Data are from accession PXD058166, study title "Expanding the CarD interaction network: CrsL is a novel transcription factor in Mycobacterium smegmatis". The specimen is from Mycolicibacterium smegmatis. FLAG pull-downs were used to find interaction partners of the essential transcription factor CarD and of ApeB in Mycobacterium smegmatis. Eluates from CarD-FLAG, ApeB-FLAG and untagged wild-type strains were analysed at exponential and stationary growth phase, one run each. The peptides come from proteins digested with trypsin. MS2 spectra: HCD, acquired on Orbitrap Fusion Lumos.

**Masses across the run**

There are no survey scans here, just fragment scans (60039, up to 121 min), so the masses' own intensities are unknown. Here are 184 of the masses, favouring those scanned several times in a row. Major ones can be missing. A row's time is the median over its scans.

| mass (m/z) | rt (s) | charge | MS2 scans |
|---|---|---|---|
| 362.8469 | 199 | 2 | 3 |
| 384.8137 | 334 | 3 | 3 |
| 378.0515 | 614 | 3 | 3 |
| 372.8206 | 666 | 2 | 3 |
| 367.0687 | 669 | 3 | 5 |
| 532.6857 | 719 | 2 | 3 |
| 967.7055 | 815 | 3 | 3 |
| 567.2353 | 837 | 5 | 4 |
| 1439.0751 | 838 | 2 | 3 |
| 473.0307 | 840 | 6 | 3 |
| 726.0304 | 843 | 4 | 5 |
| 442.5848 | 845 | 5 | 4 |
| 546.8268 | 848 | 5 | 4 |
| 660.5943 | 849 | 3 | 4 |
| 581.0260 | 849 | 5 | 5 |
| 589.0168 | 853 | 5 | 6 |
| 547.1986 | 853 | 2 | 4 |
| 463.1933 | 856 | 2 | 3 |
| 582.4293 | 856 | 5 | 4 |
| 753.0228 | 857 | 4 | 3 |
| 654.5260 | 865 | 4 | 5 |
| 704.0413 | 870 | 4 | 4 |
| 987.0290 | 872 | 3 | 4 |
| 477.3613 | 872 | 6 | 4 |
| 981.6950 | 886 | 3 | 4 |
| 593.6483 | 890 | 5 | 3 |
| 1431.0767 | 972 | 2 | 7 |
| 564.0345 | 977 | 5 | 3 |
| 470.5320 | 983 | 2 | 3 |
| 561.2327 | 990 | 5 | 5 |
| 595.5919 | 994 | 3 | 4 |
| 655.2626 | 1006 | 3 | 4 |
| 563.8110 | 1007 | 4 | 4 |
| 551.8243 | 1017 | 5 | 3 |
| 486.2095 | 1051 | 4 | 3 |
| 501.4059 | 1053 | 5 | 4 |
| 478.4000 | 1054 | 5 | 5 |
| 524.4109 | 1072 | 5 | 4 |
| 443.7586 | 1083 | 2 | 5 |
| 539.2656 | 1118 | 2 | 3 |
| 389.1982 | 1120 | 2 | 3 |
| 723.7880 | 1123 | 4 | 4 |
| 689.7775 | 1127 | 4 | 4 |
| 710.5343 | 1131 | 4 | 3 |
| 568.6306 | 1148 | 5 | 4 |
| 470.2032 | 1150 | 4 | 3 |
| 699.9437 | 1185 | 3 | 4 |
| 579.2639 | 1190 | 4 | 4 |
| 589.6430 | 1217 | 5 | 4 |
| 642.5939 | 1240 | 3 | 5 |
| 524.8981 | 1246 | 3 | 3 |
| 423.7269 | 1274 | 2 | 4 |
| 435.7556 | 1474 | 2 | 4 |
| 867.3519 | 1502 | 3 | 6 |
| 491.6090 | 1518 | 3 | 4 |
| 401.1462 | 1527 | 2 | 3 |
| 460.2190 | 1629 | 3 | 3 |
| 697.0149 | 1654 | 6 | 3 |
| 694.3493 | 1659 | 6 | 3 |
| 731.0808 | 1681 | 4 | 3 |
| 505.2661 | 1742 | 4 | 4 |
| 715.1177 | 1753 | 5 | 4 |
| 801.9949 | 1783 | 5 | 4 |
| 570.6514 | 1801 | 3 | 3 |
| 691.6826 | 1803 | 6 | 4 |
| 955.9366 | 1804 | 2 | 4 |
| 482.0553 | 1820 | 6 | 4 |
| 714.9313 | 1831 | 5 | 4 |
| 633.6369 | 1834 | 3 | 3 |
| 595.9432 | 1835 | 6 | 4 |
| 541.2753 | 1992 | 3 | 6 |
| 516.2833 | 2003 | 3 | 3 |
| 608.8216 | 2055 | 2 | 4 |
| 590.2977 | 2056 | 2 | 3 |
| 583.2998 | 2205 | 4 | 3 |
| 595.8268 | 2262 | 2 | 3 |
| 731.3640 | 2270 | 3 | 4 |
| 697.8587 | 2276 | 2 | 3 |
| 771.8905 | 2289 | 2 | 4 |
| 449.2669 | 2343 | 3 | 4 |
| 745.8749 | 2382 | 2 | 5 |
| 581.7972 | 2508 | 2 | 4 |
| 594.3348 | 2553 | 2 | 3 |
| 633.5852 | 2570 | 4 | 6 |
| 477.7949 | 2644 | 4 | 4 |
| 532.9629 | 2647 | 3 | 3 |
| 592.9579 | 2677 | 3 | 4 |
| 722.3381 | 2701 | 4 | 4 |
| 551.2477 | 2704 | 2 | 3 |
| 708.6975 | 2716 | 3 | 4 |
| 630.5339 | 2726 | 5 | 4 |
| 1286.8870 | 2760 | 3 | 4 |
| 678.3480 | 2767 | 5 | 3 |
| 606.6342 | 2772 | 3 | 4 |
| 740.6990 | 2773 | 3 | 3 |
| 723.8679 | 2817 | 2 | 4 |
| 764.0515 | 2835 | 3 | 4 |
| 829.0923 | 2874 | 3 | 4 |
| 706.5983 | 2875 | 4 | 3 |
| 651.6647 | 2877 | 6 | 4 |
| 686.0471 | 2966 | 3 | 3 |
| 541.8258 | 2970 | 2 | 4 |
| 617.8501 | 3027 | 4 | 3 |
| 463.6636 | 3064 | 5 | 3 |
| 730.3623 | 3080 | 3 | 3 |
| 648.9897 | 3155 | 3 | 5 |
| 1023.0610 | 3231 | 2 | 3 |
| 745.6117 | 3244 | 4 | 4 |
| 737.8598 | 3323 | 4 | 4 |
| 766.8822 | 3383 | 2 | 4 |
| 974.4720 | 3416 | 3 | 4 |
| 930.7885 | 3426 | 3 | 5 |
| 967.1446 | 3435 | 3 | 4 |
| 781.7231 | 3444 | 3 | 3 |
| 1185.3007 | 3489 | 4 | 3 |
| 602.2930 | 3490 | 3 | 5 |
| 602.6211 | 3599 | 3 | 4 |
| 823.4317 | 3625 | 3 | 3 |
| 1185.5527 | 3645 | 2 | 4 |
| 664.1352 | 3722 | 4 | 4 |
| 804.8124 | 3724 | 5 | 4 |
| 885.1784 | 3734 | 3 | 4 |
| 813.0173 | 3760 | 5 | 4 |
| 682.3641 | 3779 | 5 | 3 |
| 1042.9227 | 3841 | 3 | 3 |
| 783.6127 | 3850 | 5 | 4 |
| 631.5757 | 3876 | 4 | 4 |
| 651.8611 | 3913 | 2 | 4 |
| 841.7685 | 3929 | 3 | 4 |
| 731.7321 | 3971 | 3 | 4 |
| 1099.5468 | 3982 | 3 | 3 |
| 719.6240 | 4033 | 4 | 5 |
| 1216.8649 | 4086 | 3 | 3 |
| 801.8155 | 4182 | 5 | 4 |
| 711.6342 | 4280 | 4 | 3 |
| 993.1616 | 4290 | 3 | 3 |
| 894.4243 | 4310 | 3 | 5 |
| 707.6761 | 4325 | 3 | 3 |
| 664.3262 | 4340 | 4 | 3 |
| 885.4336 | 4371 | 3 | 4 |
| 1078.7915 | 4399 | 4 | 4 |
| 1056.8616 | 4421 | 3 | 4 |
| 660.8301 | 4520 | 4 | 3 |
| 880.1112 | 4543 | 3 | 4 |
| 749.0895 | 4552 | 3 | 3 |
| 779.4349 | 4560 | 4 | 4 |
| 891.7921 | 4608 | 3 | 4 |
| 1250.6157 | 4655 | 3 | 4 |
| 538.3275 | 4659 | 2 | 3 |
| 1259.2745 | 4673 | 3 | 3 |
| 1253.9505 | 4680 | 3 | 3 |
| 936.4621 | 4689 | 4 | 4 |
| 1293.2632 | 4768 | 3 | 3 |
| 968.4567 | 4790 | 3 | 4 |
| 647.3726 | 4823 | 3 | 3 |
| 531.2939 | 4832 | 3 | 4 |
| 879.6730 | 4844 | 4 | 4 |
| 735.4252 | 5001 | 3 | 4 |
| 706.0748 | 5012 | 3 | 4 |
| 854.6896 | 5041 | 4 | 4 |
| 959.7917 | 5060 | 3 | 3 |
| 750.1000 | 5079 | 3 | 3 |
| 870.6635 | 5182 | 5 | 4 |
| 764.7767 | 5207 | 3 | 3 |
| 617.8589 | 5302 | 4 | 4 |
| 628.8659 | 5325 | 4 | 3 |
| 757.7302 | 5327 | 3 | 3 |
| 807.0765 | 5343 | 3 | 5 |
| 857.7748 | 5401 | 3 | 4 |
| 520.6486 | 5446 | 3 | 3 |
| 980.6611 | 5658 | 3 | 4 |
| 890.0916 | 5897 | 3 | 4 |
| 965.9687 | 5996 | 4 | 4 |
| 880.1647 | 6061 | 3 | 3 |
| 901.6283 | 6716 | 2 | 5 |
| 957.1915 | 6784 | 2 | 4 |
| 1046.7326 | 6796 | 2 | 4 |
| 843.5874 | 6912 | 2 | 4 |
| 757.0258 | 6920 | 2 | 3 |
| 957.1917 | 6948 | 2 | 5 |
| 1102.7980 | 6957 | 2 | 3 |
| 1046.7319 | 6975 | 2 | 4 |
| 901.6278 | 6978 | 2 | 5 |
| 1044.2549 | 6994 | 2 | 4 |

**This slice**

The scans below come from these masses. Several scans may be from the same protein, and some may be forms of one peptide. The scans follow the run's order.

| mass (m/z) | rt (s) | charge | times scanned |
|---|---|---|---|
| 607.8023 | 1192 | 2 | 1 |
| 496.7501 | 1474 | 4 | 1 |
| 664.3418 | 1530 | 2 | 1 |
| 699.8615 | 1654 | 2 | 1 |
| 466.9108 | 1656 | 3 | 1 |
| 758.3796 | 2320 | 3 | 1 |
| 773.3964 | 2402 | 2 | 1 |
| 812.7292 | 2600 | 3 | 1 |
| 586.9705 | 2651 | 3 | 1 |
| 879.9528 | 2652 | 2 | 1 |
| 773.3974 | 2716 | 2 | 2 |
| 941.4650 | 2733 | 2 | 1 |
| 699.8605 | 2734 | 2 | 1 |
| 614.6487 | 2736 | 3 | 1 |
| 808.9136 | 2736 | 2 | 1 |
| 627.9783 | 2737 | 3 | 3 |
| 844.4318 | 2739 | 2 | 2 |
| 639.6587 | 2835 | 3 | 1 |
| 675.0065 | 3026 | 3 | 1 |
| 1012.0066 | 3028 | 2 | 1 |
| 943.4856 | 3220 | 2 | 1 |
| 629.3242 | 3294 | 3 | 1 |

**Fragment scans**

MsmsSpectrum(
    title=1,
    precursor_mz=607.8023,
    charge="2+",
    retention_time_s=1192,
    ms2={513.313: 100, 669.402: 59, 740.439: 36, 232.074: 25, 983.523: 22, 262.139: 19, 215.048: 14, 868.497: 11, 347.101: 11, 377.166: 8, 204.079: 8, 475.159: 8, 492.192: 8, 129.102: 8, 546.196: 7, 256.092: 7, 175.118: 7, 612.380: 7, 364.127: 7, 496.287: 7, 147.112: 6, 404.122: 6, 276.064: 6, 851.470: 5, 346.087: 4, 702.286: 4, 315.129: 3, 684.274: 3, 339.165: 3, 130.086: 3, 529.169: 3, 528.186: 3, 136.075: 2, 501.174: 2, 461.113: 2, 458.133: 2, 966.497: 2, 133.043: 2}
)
Assignment: AC(cam)DQAGVPLQR, confident, 99%
Assigned peaks: 175.118 y1, 513.313 y4, 612.380 y5, 669.402 y6, 740.439 y7, 868.497 y8, 983.523 y9, 232.074 b2, 347.101 b3, 475.159 b4, 546.196 b5, 702.286 b7, 496.287 y4-NH3, 851.470 y8-NH3, 966.497 y9-NH3, 458.133 b4-NH3, 528.186 b5-H2O, 529.169 b5-NH3, 684.274 b7-H2O, 204.079 a2, 276.064 internal C(cam)D, 315.129 internal DQA, 404.122 internal C(cam)DQ, 133.043 immonium C(cam)

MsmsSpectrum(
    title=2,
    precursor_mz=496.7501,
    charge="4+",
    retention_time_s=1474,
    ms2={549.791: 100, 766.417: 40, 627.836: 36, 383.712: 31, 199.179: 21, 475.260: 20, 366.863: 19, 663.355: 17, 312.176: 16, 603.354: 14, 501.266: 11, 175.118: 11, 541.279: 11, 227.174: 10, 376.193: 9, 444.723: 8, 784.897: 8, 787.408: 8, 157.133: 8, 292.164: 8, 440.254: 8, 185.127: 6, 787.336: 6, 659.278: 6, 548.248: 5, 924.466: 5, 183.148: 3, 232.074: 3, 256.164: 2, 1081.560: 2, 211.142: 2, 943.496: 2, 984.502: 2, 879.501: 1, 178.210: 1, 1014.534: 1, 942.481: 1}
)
Assignment: ALAC(cam)DQAGVPLQRYEHR, confident, 99%
Assigned peaks: 175.118 y1, 312.176 y2, 444.723 y6++, 501.266 y7++, 549.791 y8++, 366.863 y8+++, 627.836 y10++, 663.355 y11++, 784.897 y13++, 185.127 b2, 256.164 b3, 659.278 b6, 787.336 b8, 984.502 y7-NH3, 541.279 y8-NH3++, 157.133 a2, 183.148 internal PL-CO, 211.142 internal PL, 232.074 internal AC(cam), 787.408 internal PLQRYE

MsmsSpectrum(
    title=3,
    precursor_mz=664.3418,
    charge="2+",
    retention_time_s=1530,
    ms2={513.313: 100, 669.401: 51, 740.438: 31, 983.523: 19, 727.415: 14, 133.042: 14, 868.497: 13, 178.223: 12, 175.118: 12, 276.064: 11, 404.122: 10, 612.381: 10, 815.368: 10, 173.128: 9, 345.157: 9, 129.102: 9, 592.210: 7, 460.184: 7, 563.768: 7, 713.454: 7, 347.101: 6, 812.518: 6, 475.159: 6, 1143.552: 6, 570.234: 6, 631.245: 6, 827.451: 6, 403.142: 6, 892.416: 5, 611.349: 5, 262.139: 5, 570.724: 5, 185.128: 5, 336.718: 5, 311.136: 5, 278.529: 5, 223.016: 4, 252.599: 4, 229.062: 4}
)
Relative to scan 1, the neutral mass is about 113.08 Da heavier. The peaks in common include that scan's y1, y4, y5, y6, y7, y8 and y9. Shifted by that mass: scan 1's b2 to 345.157 (b3 here), b3 to 460.184 (b4 here), b7 to 815.368 (b8 here).
Assignment: LAC(cam)DQAGVPLQR, confident, 99%
Assigned peaks: 175.118 y1, 513.313 y4, 612.381 y5, 669.401 y6, 740.438 y7, 868.497 y8, 983.523 y9, 1143.552 y10, 185.128 b2, 345.157 b3, 460.184 b4, 815.368 b8, 563.768 y10-NH3++, 570.234 b5-H2O, 276.064 internal C(cam)D, 347.101 internal AC(cam)D, 404.122 internal C(cam)DQ, 475.159 internal AC(cam)DQ, 133.042 immonium C(cam)

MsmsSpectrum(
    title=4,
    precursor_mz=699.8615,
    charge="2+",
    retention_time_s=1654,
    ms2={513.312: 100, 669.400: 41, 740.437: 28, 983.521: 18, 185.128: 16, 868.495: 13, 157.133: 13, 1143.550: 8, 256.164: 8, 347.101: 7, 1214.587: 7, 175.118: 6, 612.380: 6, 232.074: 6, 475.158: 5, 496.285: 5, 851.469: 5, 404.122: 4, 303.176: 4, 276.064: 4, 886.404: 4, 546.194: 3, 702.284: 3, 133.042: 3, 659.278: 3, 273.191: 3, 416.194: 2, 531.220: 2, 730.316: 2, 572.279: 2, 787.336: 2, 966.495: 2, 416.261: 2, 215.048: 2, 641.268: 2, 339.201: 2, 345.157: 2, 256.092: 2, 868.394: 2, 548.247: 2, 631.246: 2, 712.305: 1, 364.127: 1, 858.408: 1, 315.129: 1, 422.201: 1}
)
Compared with scan 3, the neutral mass is about 71.04 Da heavier. Shared peaks include that scan's y1, y4, y5, y6, y7, y8, y9 and y10. Moved by the same mass: that scan's b2 to 256.164 (b3 here), b3 to 416.194 (b4 here), b4 to 531.220 (b5 here), b8 to 886.404 (b9 here).
Assignment: ALAC(cam)DQAGVPLQR, confident, 99%
Assigned peaks: 175.118 y1, 303.176 y2, 416.261 y3, 513.312 y4, 612.380 y5, 669.400 y6, 740.437 y7, 868.495 y8, 983.521 y9, 1143.550 y10, 572.279 y10++, 1214.587 y11, 185.128 b2, 256.164 b3, 416.194 b4, 531.220 b5, 659.278 b6, 730.316 b7, 787.336 b8, 886.404 b9, 496.285 y4-NH3, 851.469 y8-NH3, 966.495 y9-NH3, 641.268 b6-H2O, 712.305 b7-H2O, 868.394 b9-H2O, 157.133 a2, 858.408 a9, 232.074 internal AC(cam), 276.064 internal C(cam)D, 315.129 internal DQA, 339.201 internal PLQ, 345.157 internal LAC(cam), 347.101 internal AC(cam)D, 404.122 internal C(cam)DQ, 475.158 internal AC(cam)DQ, 133.042 immonium C(cam)

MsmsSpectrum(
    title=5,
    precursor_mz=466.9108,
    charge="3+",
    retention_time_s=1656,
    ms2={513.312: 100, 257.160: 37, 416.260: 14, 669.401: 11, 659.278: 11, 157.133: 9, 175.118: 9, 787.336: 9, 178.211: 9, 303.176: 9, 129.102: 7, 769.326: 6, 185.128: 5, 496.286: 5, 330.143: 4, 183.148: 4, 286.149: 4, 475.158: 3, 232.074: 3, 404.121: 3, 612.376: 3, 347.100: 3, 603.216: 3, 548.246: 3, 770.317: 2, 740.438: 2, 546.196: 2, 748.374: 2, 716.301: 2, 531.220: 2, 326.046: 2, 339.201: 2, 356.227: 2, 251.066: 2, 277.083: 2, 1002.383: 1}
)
The same neutral mass as scan 4, at another charge and at about the same time. Shared peaks include scan 4's b8, y1, y2, y3, y4, y5, y6 and y7.
Assignment: ALAC(cam)DQAGVPLQR, confident, 99%
Assigned peaks: 175.118 y1, 303.176 y2, 416.260 y3, 513.312 y4, 257.160 y4++, 612.376 y5, 669.401 y6, 740.438 y7, 185.128 b2, 531.220 b5, 659.278 b6, 787.336 b8, 286.149 y2-NH3, 496.286 y4-NH3, 769.326 b8-H2O, 770.317 b8-NH3, 157.133 a2, 232.074 internal AC(cam), 339.201 internal PLQ, 347.100 internal AC(cam)D, 404.121 internal C(cam)DQ, 475.158 internal AC(cam)DQ

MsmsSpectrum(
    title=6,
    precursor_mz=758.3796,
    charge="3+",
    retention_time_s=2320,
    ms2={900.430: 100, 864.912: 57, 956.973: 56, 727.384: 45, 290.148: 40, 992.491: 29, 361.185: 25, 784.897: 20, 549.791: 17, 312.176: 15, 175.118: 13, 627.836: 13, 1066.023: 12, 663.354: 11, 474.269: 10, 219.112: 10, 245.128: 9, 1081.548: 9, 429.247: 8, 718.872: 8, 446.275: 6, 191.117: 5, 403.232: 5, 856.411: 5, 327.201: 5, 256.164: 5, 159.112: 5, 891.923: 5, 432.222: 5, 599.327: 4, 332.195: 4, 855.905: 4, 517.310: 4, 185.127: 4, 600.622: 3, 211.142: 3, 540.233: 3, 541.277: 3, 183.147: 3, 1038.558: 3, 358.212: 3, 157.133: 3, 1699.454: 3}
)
Compared with scan 2, this peptide measures about 289.15 Da heavier. Shared peaks include scan 2's y1, y2, y8++, y10++, y11++ and y13++. Shifted by that mass: scan 2's b2 to 474.269 (b5 here).
Assignment: AAFALAC(cam)DQAGVPLQRYEHR, confident, 99%
Assigned peaks: 175.118 y1, 312.176 y2, 549.791 y8++, 599.327 y9++, 627.836 y10++, 663.354 y11++, 727.384 y12++, 784.897 y13++, 864.912 y14++, 900.430 y15++, 956.973 y16++, 992.491 y17++, 1066.023 y18++, 290.148 b3, 361.185 b4, 474.269 b5, 1081.548 y8-NH3, 541.277 y8-NH3++, 718.872 y12-NH3++, 855.905 y14-H2O++, 891.923 y15-NH3++, 446.275 a5, 157.133 internal AL-CO, 183.147 internal PL-CO, 185.127 internal AL, 191.117 internal AF-CO, 211.142 internal PL, 219.112 internal AF, 256.164 internal ALA, 332.195 internal FAL, 403.232 internal AFAL, 856.411 y14-H2O++ M+1

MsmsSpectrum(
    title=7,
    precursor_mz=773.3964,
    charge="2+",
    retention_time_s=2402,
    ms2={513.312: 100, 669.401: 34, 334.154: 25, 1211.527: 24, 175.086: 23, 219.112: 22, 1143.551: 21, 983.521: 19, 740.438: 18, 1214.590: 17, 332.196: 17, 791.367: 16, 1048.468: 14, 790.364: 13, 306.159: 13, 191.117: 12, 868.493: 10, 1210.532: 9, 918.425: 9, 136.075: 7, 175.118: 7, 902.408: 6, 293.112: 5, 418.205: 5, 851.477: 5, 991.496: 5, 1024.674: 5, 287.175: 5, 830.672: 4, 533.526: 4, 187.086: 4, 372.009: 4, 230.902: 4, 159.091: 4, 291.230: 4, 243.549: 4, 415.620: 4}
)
Against scan 5, this peptide measures about 147.07 Da heavier. Shared peaks include that scan's y1, y4, y6 and y7. Moved by the same mass: that scan's b2 to 332.196 (b3 here).
Assignment: FALAC(cam)DQAGVPLQR, confident, 99%
Assigned peaks: 175.118 y1, 513.312 y4, 669.401 y6, 740.438 y7, 868.493 y8, 983.521 y9, 1143.551 y10, 1214.590 y11, 219.112 b2, 332.196 b3, 851.477 y8-NH3, 191.117 a2

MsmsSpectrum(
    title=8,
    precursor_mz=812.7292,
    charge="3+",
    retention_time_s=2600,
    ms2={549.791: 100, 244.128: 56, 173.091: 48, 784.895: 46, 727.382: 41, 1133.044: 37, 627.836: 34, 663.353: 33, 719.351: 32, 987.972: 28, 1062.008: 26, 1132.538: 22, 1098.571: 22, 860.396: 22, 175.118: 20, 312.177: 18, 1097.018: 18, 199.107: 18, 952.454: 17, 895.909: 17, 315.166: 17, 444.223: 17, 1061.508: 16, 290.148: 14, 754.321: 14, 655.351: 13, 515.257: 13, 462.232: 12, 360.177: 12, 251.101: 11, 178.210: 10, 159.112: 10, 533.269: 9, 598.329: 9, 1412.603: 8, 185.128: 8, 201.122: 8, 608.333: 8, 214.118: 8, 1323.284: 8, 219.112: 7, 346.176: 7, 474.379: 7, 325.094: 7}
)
Against scan 6, the neutral mass is about 163.05 Da heavier. Shared peaks include scan 6's y1, y2, y8++, y10++, y11++, y12++ and y13++.
Assignment: TAAAFALAC(triox)DQAGVPLQRYEHR, probable, 90%
Assigned peaks: 175.118 y1, 312.177 y2, 1098.571 y8, 549.791 y8++, 627.836 y10++, 663.353 y11++, 727.382 y12++, 784.895 y13++, 860.396 y14++, 895.909 y15++, 952.454 y16++, 987.972 y17++, 1061.508 y18++, 1097.018 y19++, 1132.538 y20++, 173.091 b2, 244.128 b3, 315.166 b4, 462.232 b5, 533.269 b6, 444.223 b5-H2O, 515.257 b6-H2O, 185.128 internal AL, 214.118 internal AAA, 219.112 internal AF, 290.148 internal AAF, 1062.008 y18++ M+1, 1133.044 y20++ M+1

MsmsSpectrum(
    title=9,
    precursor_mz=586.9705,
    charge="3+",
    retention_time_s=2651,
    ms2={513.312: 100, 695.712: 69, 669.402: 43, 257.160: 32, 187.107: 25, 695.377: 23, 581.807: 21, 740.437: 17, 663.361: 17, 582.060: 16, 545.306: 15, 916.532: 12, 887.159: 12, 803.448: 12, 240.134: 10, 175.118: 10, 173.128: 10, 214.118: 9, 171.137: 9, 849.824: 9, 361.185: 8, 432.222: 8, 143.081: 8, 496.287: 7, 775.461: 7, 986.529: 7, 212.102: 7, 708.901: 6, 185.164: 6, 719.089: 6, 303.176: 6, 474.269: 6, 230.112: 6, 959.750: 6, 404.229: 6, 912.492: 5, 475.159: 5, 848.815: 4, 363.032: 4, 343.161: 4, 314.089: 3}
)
Relative to scan 7, the neutral mass is about 213.11 Da heavier. Shared peaks include that scan's y1, y4, y6 and y7. Shifted by that mass: that scan's b2 to 432.222 (b5 here), b3 to 545.306 (b6 here).
Assignment: AAAFALAC(cam)DQAGVPLQR, confident, 99%
Assigned peaks: 175.118 y1, 303.176 y2, 513.312 y4, 257.160 y4++, 669.402 y6, 740.437 y7, 143.081 b2, 214.118 b3, 361.185 b4, 432.222 b5, 545.306 b6, 496.287 y4-NH3, 404.229 a5, 475.159 internal AC(cam)DQ

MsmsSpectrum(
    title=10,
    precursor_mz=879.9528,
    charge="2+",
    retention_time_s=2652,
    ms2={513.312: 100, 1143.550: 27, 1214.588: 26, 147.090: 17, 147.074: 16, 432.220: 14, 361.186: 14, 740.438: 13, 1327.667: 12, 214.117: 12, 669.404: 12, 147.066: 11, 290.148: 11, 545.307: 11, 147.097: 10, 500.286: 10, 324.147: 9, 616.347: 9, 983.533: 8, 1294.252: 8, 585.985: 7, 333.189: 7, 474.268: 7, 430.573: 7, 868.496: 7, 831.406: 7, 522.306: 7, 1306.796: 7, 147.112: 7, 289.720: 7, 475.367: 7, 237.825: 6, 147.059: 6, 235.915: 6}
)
The same neutral mass as scan 9, in a different charge state and at about the same time. Recurring here: that scan's b3, b4, b5, b6, y4, y6 and y7.
Assignment: AAAFALAC(cam)DQAGVPLQR, confident, 99%
Assigned peaks: 513.312 y4, 669.404 y6, 740.438 y7, 868.496 y8, 983.533 y9, 1143.550 y10, 1214.588 y11, 1327.667 y12, 214.117 b3, 361.186 b4, 432.220 b5, 545.307 b6, 616.347 b7, 333.189 a4, 290.148 internal AAF

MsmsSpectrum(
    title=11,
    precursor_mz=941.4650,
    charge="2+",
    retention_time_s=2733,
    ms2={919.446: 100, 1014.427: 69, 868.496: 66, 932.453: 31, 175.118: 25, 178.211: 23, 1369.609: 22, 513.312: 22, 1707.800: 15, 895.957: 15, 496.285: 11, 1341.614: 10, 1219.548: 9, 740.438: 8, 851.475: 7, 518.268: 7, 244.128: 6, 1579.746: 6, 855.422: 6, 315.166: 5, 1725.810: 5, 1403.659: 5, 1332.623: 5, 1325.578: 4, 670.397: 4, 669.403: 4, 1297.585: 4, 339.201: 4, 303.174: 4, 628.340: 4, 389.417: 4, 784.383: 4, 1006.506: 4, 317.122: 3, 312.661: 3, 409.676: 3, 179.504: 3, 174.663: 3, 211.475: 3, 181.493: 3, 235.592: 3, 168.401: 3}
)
Relative to scan 10, the neutral mass is about 123.02 Da heavier. Recurring here: that scan's y4, y6, y7 and y8.
Assignment: TAAAFALAC(cam)DQAGVPLQR and a sodium ion in place of a proton (+21.982 Da), position not fixed by the fragments, probable, 90%
Assigned peaks: 175.118 y1, 303.174 y2, 513.312 y4, 669.403 y6, 740.438 y7, 868.496 y8, 784.383 y14++, 855.422 y16++, 244.128 b3, 315.166 b4, 1014.427 b10, 1369.609 b14, 1579.746 b16, 1707.800 b17, 496.285 y4-NH3, 851.475 y8-NH3, 1219.548 y11-NH3, 1332.623 y12-NH3, 1403.659 y13-NH3, 628.340 b7-H2O, 1341.614 a14, 932.453 precursor-H2O++, 339.201 internal PLQ

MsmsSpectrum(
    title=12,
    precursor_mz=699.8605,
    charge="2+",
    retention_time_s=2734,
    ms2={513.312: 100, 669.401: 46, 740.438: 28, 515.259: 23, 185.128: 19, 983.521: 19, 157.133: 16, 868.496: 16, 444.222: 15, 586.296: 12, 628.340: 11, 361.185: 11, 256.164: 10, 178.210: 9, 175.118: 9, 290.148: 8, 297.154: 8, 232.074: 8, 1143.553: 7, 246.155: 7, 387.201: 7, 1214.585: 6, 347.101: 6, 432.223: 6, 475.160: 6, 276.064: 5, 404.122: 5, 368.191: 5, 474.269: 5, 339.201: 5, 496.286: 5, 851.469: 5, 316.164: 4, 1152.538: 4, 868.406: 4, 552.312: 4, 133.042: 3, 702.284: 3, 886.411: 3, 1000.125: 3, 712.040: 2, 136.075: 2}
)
Same precursor as scan 4, but 18 min later. Shared peaks include that scan's y1, y4, y6, y7, y8, y9, y10 and y11.
Assignment: ALAC(cam)DQAGVPLQR, confident, 99%
Assigned peaks: 175.118 y1, 513.312 y4, 669.401 y6, 740.438 y7, 868.496 y8, 983.521 y9, 1143.553 y10, 1214.585 y11, 185.128 b2, 256.164 b3, 886.411 b9, 496.286 y4-NH3, 851.469 y8-NH3, 157.133 a2, 232.074 internal AC(cam), 276.064 internal C(cam)D, 339.201 internal PLQ, 347.101 internal AC(cam)D, 404.122 internal C(cam)DQ, 475.160 internal AC(cam)DQ, 133.042 immonium C(cam)

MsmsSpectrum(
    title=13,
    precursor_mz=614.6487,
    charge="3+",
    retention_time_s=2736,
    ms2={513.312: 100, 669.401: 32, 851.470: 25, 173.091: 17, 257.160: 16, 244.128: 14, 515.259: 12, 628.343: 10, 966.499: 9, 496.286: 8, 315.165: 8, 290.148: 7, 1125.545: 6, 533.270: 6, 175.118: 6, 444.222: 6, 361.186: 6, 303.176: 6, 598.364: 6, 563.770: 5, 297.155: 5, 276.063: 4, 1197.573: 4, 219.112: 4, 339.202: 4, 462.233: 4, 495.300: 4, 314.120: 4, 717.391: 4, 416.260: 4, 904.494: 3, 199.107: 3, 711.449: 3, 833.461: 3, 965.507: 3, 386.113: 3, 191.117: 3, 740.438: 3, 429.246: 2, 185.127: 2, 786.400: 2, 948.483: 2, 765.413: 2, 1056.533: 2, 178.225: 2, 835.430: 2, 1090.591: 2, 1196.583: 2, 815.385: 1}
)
Against scan 11, the neutral mass is about 39.99 Da lighter. The peaks in common include that scan's b3, b4, y1, y2, y4, y6 and y7. Moved by the same mass, divided by the ion's charge: scan 11's y16++ to 835.430.
Assignment: TAAAFALAC(cam)D(-h2o)QAGVPLQR, probable, 90%
Assigned peaks: 175.118 y1, 303.176 y2, 416.260 y3, 513.312 y4, 257.160 y4++, 669.401 y6, 740.438 y7, 965.507 y9, 1125.545 y10, 1196.583 y11, 835.430 y16++, 173.091 b2, 244.128 b3, 315.165 b4, 462.233 b5, 533.270 b6, 717.391 b8, 495.300 y4-H2O, 496.286 y4-NH3, 851.470 y8-NH3, 948.483 y9-NH3, 297.155 b4-H2O, 444.222 b5-H2O, 515.259 b6-H2O, 628.343 b7-H2O, 185.127 internal AL, 191.117 internal AF-CO, 219.112 internal AF, 290.148 internal AAF, 339.202 internal PLQ, 361.186 internal AAAF, 386.113 internal C(cam)D(-h2o)Q

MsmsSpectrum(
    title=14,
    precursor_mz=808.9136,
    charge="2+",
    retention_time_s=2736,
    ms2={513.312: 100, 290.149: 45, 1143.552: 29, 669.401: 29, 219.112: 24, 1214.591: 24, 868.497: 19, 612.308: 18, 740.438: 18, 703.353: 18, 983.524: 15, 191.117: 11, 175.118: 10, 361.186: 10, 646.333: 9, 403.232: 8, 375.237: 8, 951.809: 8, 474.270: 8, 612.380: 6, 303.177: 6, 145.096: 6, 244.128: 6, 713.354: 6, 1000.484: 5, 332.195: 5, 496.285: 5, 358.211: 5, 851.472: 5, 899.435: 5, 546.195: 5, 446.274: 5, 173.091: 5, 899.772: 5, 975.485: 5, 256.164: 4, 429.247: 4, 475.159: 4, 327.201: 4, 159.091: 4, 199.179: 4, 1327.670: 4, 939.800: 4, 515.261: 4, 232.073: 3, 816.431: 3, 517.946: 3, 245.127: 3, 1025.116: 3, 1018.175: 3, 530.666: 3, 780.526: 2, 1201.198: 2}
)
Against scan 7, this peptide measures about 71.03 Da heavier. Shared peaks include that scan's y1, y4, y6, y7, y8, y9, y10 and y11. Shifted by that mass: scan 7's b2 to 290.149 (b3 here), b3 to 403.232 (b4 here).
Assignment: AFALAC(cam)DQAGVPLQR, confident, 99%
Assigned peaks: 175.118 y1, 303.177 y2, 513.312 y4, 612.380 y5, 669.401 y6, 740.438 y7, 868.497 y8, 983.524 y9, 1143.552 y10, 1214.591 y11, 1327.670 y12, 219.112 b2, 290.149 b3, 403.232 b4, 474.270 b5, 496.285 y4-NH3, 851.472 y8-NH3, 191.117 a2, 375.237 a4, 446.274 a5, 232.073 internal AC(cam), 256.164 internal ALA, 332.195 internal FAL, 475.159 internal AC(cam)DQ

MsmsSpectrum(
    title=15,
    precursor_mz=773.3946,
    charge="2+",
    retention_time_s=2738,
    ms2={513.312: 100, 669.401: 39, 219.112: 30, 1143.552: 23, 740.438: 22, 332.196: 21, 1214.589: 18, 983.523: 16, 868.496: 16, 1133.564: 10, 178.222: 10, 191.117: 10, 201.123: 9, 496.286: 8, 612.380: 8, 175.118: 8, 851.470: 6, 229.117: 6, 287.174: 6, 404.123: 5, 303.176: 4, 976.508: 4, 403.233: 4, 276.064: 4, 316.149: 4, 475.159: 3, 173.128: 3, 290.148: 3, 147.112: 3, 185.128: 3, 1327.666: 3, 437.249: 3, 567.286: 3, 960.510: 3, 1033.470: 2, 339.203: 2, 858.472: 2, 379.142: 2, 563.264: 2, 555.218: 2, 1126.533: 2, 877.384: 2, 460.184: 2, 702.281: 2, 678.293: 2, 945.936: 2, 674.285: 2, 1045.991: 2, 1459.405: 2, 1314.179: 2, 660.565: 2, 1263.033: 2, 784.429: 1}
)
The same precursor as scan 7, but 6 min later. The peaks in common include scan 7's y1, y4, y6, y7, y8, y9, y10 and y11.
Assignment: FALAC(cam)DQAGVPLQR, confident, 99%
Assigned peaks: 175.118 y1, 303.176 y2, 513.312 y4, 612.380 y5, 669.401 y6, 740.438 y7, 868.496 y8, 983.523 y9, 1143.552 y10, 1214.589 y11, 1327.666 y12, 219.112 b2, 332.196 b3, 403.233 b4, 563.264 b5, 678.293 b6, 877.384 b8, 1033.470 b10, 496.286 y4-NH3, 851.470 y8-NH3, 1126.533 y10-NH3, 191.117 a2, 185.128 internal AL, 276.064 internal C(cam)D, 339.203 internal PLQ, 404.123 internal C(cam)DQ, 460.184 internal LAC(cam)D, 475.159 internal AC(cam)DQ

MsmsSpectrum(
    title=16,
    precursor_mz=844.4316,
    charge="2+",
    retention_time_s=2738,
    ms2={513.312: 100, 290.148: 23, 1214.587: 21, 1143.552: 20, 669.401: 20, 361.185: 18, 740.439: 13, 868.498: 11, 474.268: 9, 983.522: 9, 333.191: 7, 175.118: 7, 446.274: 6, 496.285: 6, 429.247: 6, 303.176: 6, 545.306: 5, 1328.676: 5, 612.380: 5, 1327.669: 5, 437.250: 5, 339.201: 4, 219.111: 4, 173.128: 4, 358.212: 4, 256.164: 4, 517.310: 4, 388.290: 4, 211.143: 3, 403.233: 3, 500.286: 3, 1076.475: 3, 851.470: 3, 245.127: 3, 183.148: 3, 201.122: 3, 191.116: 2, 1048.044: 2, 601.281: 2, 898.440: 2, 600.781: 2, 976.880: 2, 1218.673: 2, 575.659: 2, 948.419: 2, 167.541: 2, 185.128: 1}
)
Relative to scan 14, this peptide measures about 71.04 Da heavier. Recurring here: scan 14's y5, y6, y7, y8, y9, y10, y11 and y12. Shifted by that mass: scan 14's b2 to 290.148 (b3 here), b3 to 361.185 (b4 here), b4 to 474.268 (b5 here), b5 to 545.306 (b6 here).
Assignment: AAFALAC(cam)DQAGVPLQR, confident, 99%
Assigned peaks: 175.118 y1, 303.176 y2, 513.312 y4, 612.380 y5, 669.401 y6, 740.439 y7, 868.498 y8, 983.522 y9, 1143.552 y10, 1214.587 y11, 1327.669 y12, 290.148 b3, 361.185 b4, 474.268 b5, 545.306 b6, 948.419 b9, 1076.475 b11, 496.285 y4-NH3, 851.470 y8-NH3, 333.191 a4, 446.274 a5, 517.310 a6, 183.148 internal PL-CO, 185.128 internal AL, 191.116 internal AF-CO, 211.143 internal PL, 219.111 internal AF, 256.164 internal ALA, 339.201 internal PLQ, 403.233 internal AFAL, 1328.676 y12 M+1

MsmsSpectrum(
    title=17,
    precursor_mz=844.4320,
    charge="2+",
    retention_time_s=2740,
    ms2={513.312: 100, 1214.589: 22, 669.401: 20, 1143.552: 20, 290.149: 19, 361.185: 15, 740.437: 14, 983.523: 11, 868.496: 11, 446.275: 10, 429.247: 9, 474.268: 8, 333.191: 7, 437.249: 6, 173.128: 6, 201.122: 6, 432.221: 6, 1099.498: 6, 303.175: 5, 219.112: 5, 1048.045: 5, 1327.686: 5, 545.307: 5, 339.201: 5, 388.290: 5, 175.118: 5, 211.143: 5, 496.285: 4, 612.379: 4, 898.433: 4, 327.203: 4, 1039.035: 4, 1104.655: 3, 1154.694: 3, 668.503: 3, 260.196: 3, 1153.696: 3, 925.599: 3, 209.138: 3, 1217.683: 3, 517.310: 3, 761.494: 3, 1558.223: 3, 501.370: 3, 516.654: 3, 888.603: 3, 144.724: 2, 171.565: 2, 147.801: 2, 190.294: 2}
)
Same precursor as scan 16 and at about the same time. Shared peaks include scan 16's y4, y5, y6, y7, y8, y9, y10 and y11.
Assignment: AAFALAC(cam)DQAGVPLQR, confident, 99%
Assigned peaks: 175.118 y1, 303.175 y2, 513.312 y4, 612.379 y5, 669.401 y6, 740.437 y7, 868.496 y8, 983.523 y9, 1143.552 y10, 1214.589 y11, 290.149 b3, 361.185 b4, 474.268 b5, 545.307 b6, 496.285 y4-NH3, 333.191 a4, 446.275 a5, 517.310 a6, 211.143 internal PL, 219.112 internal AF, 339.201 internal PLQ

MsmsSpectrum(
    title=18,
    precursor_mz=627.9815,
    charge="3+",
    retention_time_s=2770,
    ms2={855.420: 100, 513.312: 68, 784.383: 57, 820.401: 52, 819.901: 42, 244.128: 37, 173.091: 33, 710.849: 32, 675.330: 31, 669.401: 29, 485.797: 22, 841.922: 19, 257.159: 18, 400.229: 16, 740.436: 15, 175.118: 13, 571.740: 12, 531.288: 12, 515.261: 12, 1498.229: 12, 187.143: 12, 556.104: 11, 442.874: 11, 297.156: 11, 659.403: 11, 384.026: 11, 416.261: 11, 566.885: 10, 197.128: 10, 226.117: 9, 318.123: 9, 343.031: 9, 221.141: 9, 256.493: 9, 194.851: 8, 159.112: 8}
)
The same neutral mass as scan 11, in a different charge state. The peaks in common include that scan's b3, y1, y4, y6, y7, y14++ and y16++.
Assignment: TAAAFALAC(cam)DQAGVPLQR + a sodium ion in place of a proton (+21.982 Da) (site open), probable, 90%
Assigned peaks: 175.118 y1, 416.261 y3, 513.312 y4, 257.159 y4++, 669.401 y6, 740.436 y7, 675.330 y12++, 710.849 y13++, 784.383 y14++, 819.901 y15++, 855.420 y16++, 173.091 b2, 244.128 b3, 226.117 b3-H2O, 297.156 b4-H2O, 515.261 b6-H2O, 197.128 internal VP, 820.401 y15++ M+1

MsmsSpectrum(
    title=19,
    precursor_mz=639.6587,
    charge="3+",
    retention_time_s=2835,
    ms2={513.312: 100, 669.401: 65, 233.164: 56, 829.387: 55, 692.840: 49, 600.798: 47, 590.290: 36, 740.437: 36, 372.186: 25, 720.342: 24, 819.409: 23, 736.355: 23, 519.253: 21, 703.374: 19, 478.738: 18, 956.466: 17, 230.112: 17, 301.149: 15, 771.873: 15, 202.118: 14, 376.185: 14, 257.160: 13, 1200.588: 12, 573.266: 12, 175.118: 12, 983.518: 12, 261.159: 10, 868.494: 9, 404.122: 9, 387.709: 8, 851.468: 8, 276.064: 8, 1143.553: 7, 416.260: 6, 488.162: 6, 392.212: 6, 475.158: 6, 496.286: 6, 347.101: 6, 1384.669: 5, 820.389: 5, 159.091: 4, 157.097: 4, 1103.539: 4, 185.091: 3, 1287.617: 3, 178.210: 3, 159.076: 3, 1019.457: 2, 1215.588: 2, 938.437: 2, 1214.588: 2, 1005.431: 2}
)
Compared with scan 18, this peptide measures about 35.03 Da heavier. Recurring here: that scan's y1, y3, y4, y4++, y6 and y7.
Assignment: (cam)-TAAAFALAC(cam)DQAGVPLQR, probable, 90%
Assigned peaks: 175.118 y1, 416.260 y3, 513.312 y4, 257.160 y4++, 669.401 y6, 740.437 y7, 868.494 y8, 983.518 y9, 1143.553 y10, 1214.588 y11, 159.076 b1, 230.112 b2, 301.149 b3, 372.186 b4, 519.253 b5, 590.290 b6, 703.374 b7, 496.286 y4-NH3, 851.468 y8-NH3, 202.118 a2, 157.097 internal GV, 276.064 internal C(cam)D, 347.101 internal AC(cam)D, 404.122 internal C(cam)DQ, 475.158 internal AC(cam)DQ, 1215.588 y11 M+1

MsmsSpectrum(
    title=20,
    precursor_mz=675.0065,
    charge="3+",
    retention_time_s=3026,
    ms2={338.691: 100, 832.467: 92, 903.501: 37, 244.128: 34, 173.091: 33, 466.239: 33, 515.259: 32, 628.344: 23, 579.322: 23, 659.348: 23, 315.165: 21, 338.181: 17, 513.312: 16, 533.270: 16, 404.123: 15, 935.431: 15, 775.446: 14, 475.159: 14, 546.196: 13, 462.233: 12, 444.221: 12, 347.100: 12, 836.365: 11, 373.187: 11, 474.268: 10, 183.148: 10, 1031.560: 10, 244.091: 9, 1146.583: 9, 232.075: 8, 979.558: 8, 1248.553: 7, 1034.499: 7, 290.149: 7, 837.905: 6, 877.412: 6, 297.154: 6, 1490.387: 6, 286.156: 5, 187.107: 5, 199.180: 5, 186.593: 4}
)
Relative to scan 13, the neutral mass is about 181.07 Da heavier. Shared peaks include that scan's b2, b3, b4, b5 and b6. Moved by the same mass: scan 13's y9 to 1146.583 (y10 here).
Assignment: TAAAFALAC(cam)DQAGVPLQRY, confident, 99%
Assigned peaks: 338.181 y2, 466.239 y3, 579.322 y4, 338.691 y5++, 775.446 y6, 832.467 y7, 903.501 y8, 1031.560 y9, 1146.583 y10, 173.091 b2, 244.128 b3, 315.165 b4, 462.233 b5, 533.270 b6, 877.412 b9, 1248.553 b13, 659.348 y5-NH3, 297.154 b4-H2O, 444.221 b5-H2O, 515.259 b6-H2O, 628.344 b7-H2O, 232.075 internal AC(cam), 244.091 internal DQ, 290.149 internal AAF, 347.100 internal AC(cam)D, 404.123 internal C(cam)DQ, 475.159 internal AC(cam)DQ

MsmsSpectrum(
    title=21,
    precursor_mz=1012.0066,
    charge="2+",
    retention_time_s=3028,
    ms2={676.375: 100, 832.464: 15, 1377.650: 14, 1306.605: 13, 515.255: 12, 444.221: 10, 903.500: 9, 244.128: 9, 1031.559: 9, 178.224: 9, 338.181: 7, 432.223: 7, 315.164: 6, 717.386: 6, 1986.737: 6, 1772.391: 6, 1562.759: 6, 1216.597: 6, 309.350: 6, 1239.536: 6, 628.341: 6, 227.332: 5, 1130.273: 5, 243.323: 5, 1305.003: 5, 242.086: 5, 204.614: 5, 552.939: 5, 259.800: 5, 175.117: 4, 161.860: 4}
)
Same neutral mass as scan 20, at another charge and at about the same time. Recurring here: scan 20's b3, b4, y2, y7, y8 and y9.
Assignment: TAAAFALAC(cam)DQAGVPLQRY, confident, 99%
Assigned peaks: 338.181 y2, 676.375 y5, 832.464 y7, 903.500 y8, 1031.559 y9, 1306.605 y11, 1377.650 y12, 244.128 b3, 315.164 b4, 717.386 b8, 444.221 b5-H2O, 515.255 b6-H2O, 628.341 b7-H2O

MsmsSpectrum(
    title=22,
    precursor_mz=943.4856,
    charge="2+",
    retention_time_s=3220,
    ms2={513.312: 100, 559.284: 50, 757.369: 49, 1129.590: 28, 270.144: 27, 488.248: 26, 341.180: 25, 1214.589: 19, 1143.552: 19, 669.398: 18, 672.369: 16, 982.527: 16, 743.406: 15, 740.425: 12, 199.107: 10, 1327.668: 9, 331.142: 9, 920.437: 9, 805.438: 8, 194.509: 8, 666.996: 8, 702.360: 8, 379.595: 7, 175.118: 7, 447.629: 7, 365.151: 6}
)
Against scan 19, the neutral mass is about 31.00 Da lighter. The peaks in common include that scan's y1, y4, y6, y10 and y11. Moved by the same mass: that scan's b3 to 270.144, b4 to 341.180, b5 to 488.248, b6 to 559.284, b7 to 672.369.
Assignment: (+26)-TAAAFALAC(cam)DQAGVPLQR, probable, 90%
Assigned peaks: 175.118 y1, 513.312 y4, 669.398 y6, 1143.552 y10, 1214.589 y11, 1327.668 y12, 199.107 b2, 270.144 b3, 341.180 b4, 488.248 b5, 559.284 b6, 672.369 b7, 743.406 b8

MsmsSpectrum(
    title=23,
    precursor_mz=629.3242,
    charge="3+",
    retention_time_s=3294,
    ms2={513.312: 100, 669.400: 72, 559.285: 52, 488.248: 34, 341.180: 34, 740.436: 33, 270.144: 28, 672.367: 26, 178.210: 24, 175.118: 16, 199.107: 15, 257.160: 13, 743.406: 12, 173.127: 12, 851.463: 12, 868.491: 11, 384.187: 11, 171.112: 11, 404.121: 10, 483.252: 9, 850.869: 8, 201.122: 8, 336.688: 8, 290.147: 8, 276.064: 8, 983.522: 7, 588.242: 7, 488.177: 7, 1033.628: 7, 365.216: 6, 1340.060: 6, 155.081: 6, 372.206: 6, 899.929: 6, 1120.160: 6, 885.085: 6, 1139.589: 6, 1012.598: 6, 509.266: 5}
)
The same neutral mass as scan 22, at another charge. Shared peaks include that scan's b4, b5, b6, b7, b8, y1, y4 and y6.
Assignment: (+26)-TAAAFALAC(cam)DQAGVPLQR, probable, 90%
Assigned peaks: 175.118 y1, 513.312 y4, 257.160 y4++, 669.400 y6, 740.436 y7, 868.491 y8, 983.522 y9, 199.107 b2, 270.144 b3, 341.180 b4, 488.248 b5, 559.285 b6, 672.367 b7, 743.406 b8, 851.463 y8-NH3, 171.112 a2, 276.064 internal C(cam)D, 290.147 internal AAF, 404.121 internal C(cam)DQ

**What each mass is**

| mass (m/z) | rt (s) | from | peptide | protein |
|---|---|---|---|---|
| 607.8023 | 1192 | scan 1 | AC(cam)DQAGVPLQR | apeB |
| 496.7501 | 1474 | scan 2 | ALAC(cam)DQAGVPLQRYEHR | apeB |
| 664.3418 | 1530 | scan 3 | LAC(cam)DQAGVPLQR | apeB |
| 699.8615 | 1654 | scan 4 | ALAC(cam)DQAGVPLQR | apeB |
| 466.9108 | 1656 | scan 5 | ALAC(cam)DQAGVPLQR | apeB |
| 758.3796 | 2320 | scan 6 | AAFALAC(cam)DQAGVPLQRYEHR | apeB |
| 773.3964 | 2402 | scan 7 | FALAC(cam)DQAGVPLQR | apeB |
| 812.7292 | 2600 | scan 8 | TAAAFALAC(triox)DQAGVPLQRYEHR | apeB |
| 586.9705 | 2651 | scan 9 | AAAFALAC(cam)DQAGVPLQR | apeB |
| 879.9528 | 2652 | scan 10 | AAAFALAC(cam)DQAGVPLQR | apeB |
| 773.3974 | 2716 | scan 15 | FALAC(cam)DQAGVPLQR | apeB |
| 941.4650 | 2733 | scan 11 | TAAAFALAC(cam)DQAGVPLQR, carrying a sodium ion in place of a proton (+21.982 Da) at an undetermined site | apeB |
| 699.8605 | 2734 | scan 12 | ALAC(cam)DQAGVPLQR | apeB |
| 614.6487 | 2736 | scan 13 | TAAAFALAC(cam)D(-h2o)QAGVPLQR | apeB |
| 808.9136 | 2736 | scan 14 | AFALAC(cam)DQAGVPLQR | apeB |
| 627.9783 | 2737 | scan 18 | TAAAFALAC(cam)DQAGVPLQR plus a sodium ion in place of a proton (+21.982 Da), site not determined | apeB |
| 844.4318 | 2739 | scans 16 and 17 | AAFALAC(cam)DQAGVPLQR | apeB |
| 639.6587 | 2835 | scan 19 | (cam)-TAAAFALAC(cam)DQAGVPLQR | apeB |
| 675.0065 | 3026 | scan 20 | TAAAFALAC(cam)DQAGVPLQRY | apeB |
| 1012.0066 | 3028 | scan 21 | TAAAFALAC(cam)DQAGVPLQRY | apeB |
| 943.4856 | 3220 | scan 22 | (+26)-TAAAFALAC(cam)DQAGVPLQR | apeB |
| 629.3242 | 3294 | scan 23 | (+26)-TAAAFALAC(cam)DQAGVPLQR | apeB |

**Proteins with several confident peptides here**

- Scans 1, 2, 3, 4, 5, 6, 7, 8, 9, 10, 11, 12, 13, 14, 15, 16, 17, 18, 19, 20, 21, 22 and 23: 12 peptides of Probable M18 family aminopeptidase 2 (apeB, I7FLC6). These scans cover residues 343-364 of its 421 residues.